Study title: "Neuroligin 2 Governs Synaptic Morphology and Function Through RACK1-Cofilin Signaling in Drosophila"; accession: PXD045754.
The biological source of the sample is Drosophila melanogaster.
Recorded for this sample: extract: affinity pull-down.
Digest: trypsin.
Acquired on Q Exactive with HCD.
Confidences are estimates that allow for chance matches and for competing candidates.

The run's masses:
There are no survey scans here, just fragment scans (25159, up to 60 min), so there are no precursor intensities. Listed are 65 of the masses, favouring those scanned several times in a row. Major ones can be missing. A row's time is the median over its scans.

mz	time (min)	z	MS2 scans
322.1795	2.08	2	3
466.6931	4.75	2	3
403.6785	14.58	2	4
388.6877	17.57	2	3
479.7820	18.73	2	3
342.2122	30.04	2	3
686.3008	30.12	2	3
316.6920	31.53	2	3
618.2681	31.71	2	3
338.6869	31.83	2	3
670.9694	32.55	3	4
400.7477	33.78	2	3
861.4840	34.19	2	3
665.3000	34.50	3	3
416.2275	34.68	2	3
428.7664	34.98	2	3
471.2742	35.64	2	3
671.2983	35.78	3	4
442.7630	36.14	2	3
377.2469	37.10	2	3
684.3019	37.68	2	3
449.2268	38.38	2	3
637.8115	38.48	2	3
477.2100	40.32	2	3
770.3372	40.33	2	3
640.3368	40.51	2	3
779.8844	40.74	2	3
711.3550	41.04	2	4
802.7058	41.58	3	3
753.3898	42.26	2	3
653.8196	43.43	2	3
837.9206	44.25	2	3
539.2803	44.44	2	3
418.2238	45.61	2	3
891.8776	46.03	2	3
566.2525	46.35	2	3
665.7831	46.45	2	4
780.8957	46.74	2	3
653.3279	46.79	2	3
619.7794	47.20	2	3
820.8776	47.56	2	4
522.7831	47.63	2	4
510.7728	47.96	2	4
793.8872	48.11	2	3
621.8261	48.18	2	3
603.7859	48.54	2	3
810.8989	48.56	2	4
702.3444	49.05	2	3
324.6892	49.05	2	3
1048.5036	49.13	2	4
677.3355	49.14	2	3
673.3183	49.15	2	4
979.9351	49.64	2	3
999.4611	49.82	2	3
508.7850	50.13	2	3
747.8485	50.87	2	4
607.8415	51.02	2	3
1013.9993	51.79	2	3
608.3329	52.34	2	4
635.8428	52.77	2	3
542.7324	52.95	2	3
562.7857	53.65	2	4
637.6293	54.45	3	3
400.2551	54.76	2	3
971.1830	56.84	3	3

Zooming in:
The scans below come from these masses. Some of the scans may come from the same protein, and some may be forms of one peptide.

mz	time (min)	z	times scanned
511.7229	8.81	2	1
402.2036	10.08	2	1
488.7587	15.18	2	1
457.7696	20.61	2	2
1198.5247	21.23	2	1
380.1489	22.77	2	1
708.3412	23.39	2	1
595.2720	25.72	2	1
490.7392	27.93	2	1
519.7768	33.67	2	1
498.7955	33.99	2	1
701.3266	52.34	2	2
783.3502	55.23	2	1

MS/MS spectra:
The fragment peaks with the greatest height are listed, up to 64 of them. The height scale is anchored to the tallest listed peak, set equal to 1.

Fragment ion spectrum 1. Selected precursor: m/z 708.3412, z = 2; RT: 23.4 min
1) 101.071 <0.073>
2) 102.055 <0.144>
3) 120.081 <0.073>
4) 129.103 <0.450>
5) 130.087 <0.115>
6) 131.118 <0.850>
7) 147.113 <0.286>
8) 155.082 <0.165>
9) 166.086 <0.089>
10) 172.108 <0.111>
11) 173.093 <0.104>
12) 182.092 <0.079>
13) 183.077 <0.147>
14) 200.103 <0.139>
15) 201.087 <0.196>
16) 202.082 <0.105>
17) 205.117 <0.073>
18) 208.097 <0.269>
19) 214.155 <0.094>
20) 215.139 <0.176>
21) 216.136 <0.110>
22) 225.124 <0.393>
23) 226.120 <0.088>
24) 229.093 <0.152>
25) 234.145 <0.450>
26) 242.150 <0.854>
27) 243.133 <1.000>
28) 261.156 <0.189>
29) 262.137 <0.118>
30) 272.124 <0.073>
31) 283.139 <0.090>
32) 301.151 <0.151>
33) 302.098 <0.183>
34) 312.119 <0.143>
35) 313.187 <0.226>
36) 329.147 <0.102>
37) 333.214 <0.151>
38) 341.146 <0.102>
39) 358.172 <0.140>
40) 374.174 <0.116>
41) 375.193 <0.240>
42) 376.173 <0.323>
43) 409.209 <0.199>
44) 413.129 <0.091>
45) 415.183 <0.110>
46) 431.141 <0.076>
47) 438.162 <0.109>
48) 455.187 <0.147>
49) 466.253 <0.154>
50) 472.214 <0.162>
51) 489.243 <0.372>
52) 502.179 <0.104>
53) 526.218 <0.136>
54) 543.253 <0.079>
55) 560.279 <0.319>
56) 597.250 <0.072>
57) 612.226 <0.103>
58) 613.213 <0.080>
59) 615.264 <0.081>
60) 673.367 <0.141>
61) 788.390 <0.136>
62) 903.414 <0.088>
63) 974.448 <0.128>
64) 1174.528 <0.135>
Shortlist: {"IQAEADDLANNNK": "very strong, 99%"}
Ion assignments: immonium Q 101.07, immonium E 102.06, y1-H2O 129.10, y1-NH3 130.09, y1 147.11, a2 214.16, b2-NH3 225.12, b2 242.15, y2 261.16, int. AEA 272.12, int. ADD 302.10, b3 313.19, int. QAE 329.15, y3-NH3 358.17, int. ADDL 415.18, int. EADD 431.14, y4-NH3 472.21, y4 489.24, y5-NH3 543.25, y5 560.28, y6 673.37, y7 788.39, y8 903.41, y9 974.45, y11 1174.53

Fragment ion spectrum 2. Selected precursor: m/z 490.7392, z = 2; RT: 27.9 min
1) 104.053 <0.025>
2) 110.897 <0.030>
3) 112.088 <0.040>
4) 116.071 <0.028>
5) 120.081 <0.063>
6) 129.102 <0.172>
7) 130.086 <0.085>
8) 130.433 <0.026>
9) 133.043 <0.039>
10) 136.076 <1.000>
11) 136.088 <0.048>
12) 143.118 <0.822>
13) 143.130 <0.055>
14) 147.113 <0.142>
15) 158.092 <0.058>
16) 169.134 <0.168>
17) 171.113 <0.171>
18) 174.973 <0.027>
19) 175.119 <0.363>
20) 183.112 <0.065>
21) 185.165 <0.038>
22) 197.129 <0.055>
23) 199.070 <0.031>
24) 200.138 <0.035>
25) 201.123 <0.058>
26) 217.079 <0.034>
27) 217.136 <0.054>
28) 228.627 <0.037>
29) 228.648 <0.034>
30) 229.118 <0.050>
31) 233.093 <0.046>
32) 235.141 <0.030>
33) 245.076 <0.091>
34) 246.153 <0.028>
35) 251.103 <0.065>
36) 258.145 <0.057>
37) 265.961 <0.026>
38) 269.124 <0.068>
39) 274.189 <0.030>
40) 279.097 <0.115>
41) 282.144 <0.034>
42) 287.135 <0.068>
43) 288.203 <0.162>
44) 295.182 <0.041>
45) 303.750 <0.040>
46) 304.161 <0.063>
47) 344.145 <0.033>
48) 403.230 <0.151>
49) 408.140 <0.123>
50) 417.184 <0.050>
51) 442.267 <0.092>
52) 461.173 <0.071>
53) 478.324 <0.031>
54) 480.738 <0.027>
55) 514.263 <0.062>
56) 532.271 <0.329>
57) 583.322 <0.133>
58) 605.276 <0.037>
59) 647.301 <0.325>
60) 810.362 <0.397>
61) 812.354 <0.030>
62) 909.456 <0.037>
Shortlist: {"AVYDEVER": "very strong, 99%"}
Ion assignments: immonium R-NH3 112.09, immonium Y 136.08, a2 143.12, y1-NH3 158.09, b2 171.11, y1 175.12, int. EV-CO 201.12, int. DE-CO 217.08, int. EV 229.12, int. DE 245.08, int. YD-CO 251.10, int. YD 279.10, y2-NH3 287.14, y2 304.16, int. DEV 344.15, y3 403.23, int. YDE 408.14, y4-H2O 514.26, y4 532.27, y5 647.30, y6 810.36

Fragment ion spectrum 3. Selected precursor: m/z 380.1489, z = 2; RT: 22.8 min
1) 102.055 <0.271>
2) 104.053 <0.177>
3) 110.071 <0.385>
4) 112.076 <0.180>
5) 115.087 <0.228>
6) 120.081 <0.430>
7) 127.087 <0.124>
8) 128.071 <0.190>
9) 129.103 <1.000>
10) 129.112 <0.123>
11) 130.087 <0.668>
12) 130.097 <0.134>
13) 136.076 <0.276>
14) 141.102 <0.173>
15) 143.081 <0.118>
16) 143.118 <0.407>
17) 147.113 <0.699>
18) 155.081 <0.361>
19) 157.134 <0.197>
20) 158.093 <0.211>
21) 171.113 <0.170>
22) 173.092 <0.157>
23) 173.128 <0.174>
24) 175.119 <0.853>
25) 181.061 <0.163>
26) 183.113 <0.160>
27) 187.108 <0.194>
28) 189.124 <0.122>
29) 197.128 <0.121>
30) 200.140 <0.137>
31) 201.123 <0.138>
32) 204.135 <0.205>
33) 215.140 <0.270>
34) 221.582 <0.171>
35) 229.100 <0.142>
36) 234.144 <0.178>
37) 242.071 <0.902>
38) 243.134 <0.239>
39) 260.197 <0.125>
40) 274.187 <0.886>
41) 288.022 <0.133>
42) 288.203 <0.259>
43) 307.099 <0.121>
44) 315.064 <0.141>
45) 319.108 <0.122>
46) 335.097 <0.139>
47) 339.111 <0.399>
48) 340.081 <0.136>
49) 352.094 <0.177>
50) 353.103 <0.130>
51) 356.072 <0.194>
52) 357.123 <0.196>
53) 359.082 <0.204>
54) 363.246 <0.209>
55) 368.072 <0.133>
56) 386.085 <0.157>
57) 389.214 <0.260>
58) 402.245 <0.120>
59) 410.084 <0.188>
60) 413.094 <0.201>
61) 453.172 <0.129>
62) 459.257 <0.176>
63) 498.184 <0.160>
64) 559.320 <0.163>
Shortlist: no confident match

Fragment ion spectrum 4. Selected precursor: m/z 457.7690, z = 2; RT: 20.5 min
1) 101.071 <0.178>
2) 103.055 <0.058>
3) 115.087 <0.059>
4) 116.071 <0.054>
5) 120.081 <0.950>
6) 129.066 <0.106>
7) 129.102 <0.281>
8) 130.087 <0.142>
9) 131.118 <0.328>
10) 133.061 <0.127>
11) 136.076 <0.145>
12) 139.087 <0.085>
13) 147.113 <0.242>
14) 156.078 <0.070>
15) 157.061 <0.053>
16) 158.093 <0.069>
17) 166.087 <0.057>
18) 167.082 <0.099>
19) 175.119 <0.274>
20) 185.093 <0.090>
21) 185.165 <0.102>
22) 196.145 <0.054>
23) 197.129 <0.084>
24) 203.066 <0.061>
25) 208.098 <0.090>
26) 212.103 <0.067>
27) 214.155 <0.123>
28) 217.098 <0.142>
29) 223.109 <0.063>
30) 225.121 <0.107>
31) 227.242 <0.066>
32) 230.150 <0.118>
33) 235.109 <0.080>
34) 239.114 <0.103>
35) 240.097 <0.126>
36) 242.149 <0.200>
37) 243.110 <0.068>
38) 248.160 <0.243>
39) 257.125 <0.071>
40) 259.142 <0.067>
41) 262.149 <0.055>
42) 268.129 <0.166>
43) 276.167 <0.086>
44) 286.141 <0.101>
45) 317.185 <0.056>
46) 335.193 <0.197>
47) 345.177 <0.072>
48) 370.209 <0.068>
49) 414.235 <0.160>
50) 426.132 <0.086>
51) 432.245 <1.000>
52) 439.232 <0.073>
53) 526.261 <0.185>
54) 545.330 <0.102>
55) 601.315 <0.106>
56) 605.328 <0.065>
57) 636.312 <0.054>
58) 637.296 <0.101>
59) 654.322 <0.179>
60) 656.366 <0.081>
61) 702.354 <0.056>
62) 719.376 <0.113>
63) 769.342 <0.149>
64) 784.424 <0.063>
Shortlist: {"IQQIPSTK": "very strong, 99%"}
Ion assignments: immonium Q 101.07, y1-H2O 129.10, y1-NH3 130.09, y1 147.11, a2 214.16, b2-NH3 225.12, y2-H2O 230.15, b2 242.15, y2 248.16, int. PST-H2O 268.13, int. PST 286.14, y3-H2O 317.19, y3 335.19, b3 370.21, y4-H2O 414.24, y4 432.25, y5 545.33, y6-NH3 656.37, y7-NH3 784.42

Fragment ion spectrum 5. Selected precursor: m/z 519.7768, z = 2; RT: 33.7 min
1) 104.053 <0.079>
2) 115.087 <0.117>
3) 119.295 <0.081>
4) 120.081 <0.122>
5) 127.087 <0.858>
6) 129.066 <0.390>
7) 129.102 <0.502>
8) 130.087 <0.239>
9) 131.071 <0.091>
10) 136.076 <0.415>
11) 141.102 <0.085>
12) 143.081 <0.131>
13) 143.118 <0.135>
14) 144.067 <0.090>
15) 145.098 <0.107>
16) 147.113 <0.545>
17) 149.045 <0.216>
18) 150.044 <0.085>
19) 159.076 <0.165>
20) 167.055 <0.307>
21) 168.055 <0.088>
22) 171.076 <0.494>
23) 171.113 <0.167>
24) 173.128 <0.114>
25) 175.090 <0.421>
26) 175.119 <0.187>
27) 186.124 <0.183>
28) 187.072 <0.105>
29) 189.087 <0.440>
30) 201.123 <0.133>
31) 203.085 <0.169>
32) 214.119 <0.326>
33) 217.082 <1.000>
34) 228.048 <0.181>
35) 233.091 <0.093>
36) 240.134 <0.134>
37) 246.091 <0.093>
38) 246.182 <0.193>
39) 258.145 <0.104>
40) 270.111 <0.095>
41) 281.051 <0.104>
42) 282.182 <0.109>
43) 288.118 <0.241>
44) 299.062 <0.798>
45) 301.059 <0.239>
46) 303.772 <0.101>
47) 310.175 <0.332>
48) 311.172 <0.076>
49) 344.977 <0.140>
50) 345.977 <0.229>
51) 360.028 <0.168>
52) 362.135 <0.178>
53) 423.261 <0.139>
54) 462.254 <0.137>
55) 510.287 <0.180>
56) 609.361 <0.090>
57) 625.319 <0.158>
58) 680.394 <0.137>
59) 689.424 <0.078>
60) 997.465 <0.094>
Shortlist: {"TDAAAVSLYK": "very strong, 99%"}
Ion assignments: y1-H2O 129.10, y1-NH3 130.09, immonium Y 136.08, y1 147.11, a2 189.09, int. AAA 214.12, b2 217.08, int. AVS-H2O 240.13, int. AVS 258.15, b3-H2O 270.11, b3 288.12, y2 310.18, y3 423.26, y4 510.29, y5 609.36, y6 680.39

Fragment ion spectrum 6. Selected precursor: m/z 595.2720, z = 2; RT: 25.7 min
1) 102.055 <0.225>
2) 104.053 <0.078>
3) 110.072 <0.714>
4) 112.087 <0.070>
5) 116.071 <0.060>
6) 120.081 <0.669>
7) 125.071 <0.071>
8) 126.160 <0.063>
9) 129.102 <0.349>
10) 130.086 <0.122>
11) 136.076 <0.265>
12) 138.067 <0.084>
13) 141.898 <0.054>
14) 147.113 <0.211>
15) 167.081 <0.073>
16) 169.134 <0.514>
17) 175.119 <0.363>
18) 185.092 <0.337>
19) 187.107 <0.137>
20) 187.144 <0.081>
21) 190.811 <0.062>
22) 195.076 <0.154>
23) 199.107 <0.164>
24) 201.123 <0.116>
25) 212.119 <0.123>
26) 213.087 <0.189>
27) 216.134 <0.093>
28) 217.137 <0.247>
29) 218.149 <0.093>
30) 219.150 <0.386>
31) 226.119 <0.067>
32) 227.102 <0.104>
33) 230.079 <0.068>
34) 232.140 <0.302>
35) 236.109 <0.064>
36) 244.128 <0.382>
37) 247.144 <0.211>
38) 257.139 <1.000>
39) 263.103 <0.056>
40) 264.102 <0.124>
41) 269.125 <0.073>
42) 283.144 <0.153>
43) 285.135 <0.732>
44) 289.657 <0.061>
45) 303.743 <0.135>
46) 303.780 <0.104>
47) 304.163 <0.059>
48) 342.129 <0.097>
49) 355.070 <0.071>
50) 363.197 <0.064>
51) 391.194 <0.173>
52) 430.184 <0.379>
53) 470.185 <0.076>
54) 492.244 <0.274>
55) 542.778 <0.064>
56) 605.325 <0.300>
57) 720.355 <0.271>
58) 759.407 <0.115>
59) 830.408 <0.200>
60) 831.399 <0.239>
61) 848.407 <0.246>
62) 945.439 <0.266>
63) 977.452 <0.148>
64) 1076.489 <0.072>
Shortlist: {"DPEQDITSER": "very strong, 99%"}
Ion assignments: immonium E 102.06, immonium R-NH3 112.09, y1 175.12, a2 185.09, b2-H2O 195.08, b2 213.09, y2 304.16, b3 342.13, y3 391.19, b4 470.19, y4 492.24, y5 605.33, y6 720.36, y7-H2O 830.41, y7 848.41, y8 977.45

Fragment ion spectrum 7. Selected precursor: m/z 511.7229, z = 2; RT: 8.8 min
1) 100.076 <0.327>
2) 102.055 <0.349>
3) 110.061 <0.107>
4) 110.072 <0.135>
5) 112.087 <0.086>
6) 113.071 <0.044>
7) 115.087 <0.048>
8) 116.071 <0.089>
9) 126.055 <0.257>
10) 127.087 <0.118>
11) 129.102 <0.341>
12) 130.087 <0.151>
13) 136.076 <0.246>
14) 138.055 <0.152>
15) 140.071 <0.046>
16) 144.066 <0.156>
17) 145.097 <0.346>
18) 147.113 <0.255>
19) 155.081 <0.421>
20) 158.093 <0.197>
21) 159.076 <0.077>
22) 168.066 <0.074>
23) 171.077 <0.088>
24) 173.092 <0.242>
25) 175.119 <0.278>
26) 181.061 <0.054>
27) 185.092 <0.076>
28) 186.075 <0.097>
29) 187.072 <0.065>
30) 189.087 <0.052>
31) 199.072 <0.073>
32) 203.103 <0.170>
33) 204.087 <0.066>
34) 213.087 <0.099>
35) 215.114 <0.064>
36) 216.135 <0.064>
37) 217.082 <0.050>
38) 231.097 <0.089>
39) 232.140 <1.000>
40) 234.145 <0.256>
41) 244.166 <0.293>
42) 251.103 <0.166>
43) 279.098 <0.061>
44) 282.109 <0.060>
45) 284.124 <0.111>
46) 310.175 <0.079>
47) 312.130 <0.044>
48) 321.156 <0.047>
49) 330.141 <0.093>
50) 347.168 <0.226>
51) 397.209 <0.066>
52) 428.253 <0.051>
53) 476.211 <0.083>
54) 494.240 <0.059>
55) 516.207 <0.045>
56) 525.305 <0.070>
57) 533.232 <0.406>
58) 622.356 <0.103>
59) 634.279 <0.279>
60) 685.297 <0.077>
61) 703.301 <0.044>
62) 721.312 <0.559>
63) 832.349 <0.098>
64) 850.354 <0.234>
Shortlist: {"ATESTGEDGR": "very strong, 99%"}
Ion assignments: immonium E 102.06, immonium R-NH3 112.09, a2 145.10, b2-H2O 155.08, y1-NH3 158.09, int. TG 159.08, int. ST-H2O 171.08, b2 173.09, y1 175.12, int. GE 187.07, int. ST 189.09, int. ES-H2O 199.07, int. TE-CO 203.10, int. TE-H2O 213.09, y2-NH3 215.11, int. ES 217.08, int. TE 231.10, y2 232.14, b3-H2O 284.12, y3-NH3 330.14, y3 347.17, y4 476.21, y5-NH3 516.21, y5 533.23, y6 634.28, y7-H2O 703.30, y7 721.31, y8-H2O 832.35, y8 850.35

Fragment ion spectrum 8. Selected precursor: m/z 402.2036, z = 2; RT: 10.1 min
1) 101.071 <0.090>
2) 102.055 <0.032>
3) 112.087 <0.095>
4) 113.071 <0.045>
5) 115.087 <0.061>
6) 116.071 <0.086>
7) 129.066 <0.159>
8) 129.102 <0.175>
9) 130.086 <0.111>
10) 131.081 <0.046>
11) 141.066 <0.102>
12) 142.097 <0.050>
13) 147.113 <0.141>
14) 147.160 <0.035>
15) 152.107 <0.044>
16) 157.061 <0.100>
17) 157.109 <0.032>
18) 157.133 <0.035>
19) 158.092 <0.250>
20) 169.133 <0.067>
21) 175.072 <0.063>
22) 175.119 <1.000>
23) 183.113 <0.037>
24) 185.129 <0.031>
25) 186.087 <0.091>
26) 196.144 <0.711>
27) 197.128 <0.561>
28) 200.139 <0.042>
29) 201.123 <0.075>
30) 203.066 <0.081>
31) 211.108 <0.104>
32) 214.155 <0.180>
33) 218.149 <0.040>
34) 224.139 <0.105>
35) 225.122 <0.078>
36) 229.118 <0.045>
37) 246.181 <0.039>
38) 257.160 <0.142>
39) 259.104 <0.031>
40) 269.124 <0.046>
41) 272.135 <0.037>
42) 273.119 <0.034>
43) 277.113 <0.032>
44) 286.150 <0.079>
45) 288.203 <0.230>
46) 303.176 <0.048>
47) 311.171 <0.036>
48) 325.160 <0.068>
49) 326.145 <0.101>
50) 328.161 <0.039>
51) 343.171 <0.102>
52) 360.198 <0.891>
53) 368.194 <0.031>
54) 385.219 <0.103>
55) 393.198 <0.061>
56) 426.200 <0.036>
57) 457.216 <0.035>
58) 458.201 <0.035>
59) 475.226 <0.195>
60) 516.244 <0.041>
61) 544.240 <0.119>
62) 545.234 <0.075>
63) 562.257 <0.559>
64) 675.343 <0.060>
Shortlist: {"QLSDGQR": "very strong, 99%"}
Ion assignments: a1 101.07, immonium R-NH3 112.09, y1-H2O 157.11, y1-NH3 158.09, int. SD-CO 175.07, y1 175.12, int. LS-H2O 183.11, int. GQ 186.09, int. LS 201.12, int. SD 203.07, a2 214.16, b2-H2O 224.14, b2-NH3 225.12, y5-NH3^2 273.12, y2-NH3 286.15, y2 303.18, b3-H2O 311.17, y3-NH3 343.17, y3 360.20, p-H2O^2 393.20, b4-H2O 426.20, y4-H2O 457.22, y4-NH3 458.20, y4 475.23, y5-NH3 545.23, y5 562.26, y6 675.34

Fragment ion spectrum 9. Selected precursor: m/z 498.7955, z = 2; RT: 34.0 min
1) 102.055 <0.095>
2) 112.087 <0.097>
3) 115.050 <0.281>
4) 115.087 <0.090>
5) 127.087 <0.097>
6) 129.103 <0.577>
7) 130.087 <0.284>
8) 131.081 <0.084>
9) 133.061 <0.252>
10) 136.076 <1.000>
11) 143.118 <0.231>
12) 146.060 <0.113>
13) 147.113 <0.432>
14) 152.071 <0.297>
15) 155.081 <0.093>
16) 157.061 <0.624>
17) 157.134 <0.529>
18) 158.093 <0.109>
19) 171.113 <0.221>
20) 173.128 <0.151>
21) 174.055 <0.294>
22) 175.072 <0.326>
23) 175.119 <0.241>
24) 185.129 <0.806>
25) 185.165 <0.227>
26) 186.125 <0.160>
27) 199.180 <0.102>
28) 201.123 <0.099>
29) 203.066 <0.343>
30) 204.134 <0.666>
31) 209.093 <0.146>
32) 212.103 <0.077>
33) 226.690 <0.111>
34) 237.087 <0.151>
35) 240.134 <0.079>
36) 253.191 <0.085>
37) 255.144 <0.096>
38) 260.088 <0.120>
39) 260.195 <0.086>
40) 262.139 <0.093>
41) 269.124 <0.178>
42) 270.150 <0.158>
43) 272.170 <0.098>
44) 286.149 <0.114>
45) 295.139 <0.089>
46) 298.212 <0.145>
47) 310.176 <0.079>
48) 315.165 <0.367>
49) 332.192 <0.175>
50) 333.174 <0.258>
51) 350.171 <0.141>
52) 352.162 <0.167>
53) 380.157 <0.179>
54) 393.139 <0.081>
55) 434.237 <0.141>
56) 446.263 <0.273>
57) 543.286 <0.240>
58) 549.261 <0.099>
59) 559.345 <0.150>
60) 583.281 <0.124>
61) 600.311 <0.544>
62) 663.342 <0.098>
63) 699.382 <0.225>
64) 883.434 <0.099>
Shortlist: {"LALVGPNGAGK": "very strong, 99%"}
Ion assignments: y1-H2O 129.10, y1-NH3 130.09, y1 147.11, a2 157.13, b2 185.13, y2-H2O 186.13, y2 204.13, int. GPN 269.12, b3 298.21, y4-NH3 315.17, y4 332.19, y6 543.29, y7-NH3 583.28, y7 600.31, y8 699.38

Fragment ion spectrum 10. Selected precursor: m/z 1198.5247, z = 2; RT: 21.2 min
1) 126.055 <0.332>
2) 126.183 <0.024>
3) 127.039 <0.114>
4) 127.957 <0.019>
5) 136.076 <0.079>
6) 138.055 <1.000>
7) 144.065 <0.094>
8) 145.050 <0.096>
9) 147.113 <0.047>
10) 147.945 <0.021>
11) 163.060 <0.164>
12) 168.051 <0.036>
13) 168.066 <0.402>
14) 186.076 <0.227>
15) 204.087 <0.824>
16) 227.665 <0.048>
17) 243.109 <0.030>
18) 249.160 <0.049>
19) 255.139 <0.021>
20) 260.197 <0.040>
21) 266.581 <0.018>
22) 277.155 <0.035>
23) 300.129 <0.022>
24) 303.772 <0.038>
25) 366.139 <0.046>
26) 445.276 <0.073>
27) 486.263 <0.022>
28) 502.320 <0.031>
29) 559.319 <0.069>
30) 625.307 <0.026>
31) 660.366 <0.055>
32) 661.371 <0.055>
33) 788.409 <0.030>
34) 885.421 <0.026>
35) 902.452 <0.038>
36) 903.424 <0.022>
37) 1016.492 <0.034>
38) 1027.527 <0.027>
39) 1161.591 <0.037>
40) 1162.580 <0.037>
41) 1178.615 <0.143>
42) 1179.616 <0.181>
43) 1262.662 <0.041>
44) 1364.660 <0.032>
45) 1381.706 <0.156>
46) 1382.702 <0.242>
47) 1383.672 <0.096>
Shortlist: {"YLN(+1216.42)QTNANIK isolated at M+1": "strong, 90%"}
Ion assignments: immonium Y 136.08, HexNAc fragment oxonium 138.06, HexNAc fragment oxonium 144.07, y1 147.11, HexNAc-2H2O oxonium 168.07, HexNAc-H2O oxonium 186.08, HexNAc oxonium 204.09, int. NQ 243.11, a2 249.16, y2 260.20, b2 277.16, int. NAN 300.13, HexHexNAc oxonium 366.14, y4 445.28, y5 559.32, y6 660.37, y6 13C 661.37, Y0 1178.62, Y0 13C 1179.62, Y1 1381.71, Y1 13C 1382.70

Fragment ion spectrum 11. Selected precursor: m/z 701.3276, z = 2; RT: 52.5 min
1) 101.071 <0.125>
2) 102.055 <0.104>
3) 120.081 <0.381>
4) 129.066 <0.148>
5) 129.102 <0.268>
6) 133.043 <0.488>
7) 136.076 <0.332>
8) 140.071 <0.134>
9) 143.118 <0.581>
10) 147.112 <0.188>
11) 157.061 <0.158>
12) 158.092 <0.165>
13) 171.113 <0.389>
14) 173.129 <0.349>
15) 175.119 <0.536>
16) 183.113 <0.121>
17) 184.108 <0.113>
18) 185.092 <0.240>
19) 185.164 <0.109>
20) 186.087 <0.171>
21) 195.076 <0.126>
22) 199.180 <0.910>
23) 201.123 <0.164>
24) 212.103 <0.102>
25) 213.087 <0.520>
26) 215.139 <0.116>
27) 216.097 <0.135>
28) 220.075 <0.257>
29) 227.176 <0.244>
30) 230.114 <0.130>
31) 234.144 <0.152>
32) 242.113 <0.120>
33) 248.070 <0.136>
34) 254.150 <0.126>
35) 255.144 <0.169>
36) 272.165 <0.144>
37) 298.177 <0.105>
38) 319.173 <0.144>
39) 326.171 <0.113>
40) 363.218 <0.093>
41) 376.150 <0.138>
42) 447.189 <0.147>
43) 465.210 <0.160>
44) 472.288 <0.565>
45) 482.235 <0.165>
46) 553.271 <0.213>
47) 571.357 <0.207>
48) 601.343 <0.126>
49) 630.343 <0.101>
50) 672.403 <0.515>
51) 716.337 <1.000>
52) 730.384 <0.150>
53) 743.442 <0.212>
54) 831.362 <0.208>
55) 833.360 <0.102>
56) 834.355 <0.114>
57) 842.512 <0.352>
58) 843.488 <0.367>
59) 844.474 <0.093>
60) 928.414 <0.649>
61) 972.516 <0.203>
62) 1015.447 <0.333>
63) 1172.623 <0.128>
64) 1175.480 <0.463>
Shortlist: {"LIC(+57.02)SPDYAYGSR": "very strong, 99%"}
Ion assignments: immonium C(cam) 133.04, immonium Y 136.08, y1-NH3 158.09, y1 175.12, a2 199.18, b2 227.18, y3 319.17, int. PDY 376.15, int. PDYA 447.19, y4-NH3 465.21, y4 482.24, y5 553.27, y6 716.34, y7 831.36, y8 928.41, y9 1015.45, y10 1175.48

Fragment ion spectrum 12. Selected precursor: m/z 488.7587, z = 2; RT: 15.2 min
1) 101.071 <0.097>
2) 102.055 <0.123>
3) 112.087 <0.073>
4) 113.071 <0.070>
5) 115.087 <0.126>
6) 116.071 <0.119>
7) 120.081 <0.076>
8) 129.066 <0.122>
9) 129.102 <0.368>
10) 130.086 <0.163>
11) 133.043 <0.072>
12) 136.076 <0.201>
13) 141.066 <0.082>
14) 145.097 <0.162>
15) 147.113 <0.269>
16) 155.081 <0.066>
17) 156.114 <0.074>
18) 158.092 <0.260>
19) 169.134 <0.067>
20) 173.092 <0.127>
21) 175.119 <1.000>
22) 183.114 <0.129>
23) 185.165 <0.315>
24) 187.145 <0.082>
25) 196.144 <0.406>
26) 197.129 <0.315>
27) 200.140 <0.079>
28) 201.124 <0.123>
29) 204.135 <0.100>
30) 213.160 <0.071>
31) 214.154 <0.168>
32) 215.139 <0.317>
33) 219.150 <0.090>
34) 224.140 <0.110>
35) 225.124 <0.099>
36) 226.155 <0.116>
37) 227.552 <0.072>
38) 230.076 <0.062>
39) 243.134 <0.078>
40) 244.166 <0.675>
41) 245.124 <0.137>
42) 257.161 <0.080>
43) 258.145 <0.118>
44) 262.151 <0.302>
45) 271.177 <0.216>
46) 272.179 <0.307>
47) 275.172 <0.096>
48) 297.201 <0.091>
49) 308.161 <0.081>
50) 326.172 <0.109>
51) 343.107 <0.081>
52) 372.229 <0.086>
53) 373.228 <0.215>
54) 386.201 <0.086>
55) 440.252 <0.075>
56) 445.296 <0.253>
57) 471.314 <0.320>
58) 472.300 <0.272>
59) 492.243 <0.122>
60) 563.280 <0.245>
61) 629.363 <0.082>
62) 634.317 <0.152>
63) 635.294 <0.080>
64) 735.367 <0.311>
Shortlist: {"QLTAATESR": "very strong, 99%"}
Ion assignments: a1 101.07, immonium E 102.06, immonium R-NH3 112.09, y1-NH3 158.09, y1 175.12, a2 214.15, b2-H2O 224.14, b2-NH3 225.12, y2-NH3 245.12, y2 262.15, b3-NH3 326.17, y4 492.24, y5 563.28, y6 634.32, y7 735.37

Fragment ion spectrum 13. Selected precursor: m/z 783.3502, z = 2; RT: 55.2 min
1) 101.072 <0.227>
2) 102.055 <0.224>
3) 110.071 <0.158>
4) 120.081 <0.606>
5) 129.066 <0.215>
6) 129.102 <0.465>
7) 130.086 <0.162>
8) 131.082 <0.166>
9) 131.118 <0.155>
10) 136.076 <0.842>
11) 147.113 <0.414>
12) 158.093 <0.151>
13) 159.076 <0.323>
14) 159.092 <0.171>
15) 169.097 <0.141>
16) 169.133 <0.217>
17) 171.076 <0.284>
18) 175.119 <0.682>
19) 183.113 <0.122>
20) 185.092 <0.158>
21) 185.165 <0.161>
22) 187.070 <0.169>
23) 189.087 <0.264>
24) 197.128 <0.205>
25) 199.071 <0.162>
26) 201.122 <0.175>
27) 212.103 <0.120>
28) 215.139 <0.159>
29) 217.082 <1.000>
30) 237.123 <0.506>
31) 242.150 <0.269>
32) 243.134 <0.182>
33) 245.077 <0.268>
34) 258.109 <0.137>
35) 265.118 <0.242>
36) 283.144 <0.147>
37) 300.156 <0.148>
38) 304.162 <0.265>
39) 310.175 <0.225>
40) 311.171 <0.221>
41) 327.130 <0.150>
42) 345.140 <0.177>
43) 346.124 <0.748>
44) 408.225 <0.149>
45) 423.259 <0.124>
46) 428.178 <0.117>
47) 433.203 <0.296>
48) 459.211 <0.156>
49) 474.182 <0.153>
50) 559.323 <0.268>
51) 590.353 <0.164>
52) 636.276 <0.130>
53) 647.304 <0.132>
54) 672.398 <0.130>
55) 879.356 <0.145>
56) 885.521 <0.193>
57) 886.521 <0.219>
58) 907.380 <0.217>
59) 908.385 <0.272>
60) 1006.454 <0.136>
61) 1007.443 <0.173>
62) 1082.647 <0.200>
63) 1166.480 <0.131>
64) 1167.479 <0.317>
Shortlist: {"SALQC(+57.02)VMEVDEER": "very strong, 99%"}
Ion assignments: immonium Q 101.07, immonium E 102.06, a2 131.08, y1-NH3 158.09, b2 159.08, y1 175.12, y2 304.16, y3 433.20, y5 647.30, y7 907.38, y8 1006.45, y9 1166.48

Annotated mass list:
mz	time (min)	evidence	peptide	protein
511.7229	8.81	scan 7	ATESTGEDGR	TepII
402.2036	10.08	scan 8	QLSDGQR	ATP-binding cassette sub-family F member 2 (Q9VXR5)
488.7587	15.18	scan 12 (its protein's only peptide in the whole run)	QLTAATESR	ENGase (rests on one peptide)
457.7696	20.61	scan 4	IQQIPSTK	ATP-binding cassette sub-family F member 2 (Q9VXR5)
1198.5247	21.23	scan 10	YLN(+1216.42)QTNANIK isolated at M+1	LanB1
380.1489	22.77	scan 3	unknown	-
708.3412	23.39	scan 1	IQAEADDLANNNK	LanB1
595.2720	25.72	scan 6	DPEQDITSER	LanB1
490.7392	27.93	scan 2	AVYDEVER	cyri
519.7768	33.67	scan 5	TDAAAVSLYK	Gel
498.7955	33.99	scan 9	LALVGPNGAGK	ATP-binding cassette sub-family F member 2 (Q9VXR5)
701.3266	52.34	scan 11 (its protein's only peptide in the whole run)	LIC(+57.02)SPDYAYGSR	Fkbp12 (rests on one peptide)
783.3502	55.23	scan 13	SALQC(+57.02)VMEVDEER	ATP-binding cassette sub-family F member 2 (Q9VXR5)

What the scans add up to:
- Scans 1, 6 and 10: 3 peptides of Laminin subunit beta-1 (LanB1, P11046). These scans cover residues 404-413, 1370-1382 and 1491-1500 of its 1788 residues.
- Scans 4, 8, 9 and 13: 4 peptides of ATP-binding cassette sub-family F member 2 (Dmel\CG9281, Q9VXR5). These scans cover residues 21-28, 145-157, 416-426 and 506-512 of its 611 residues.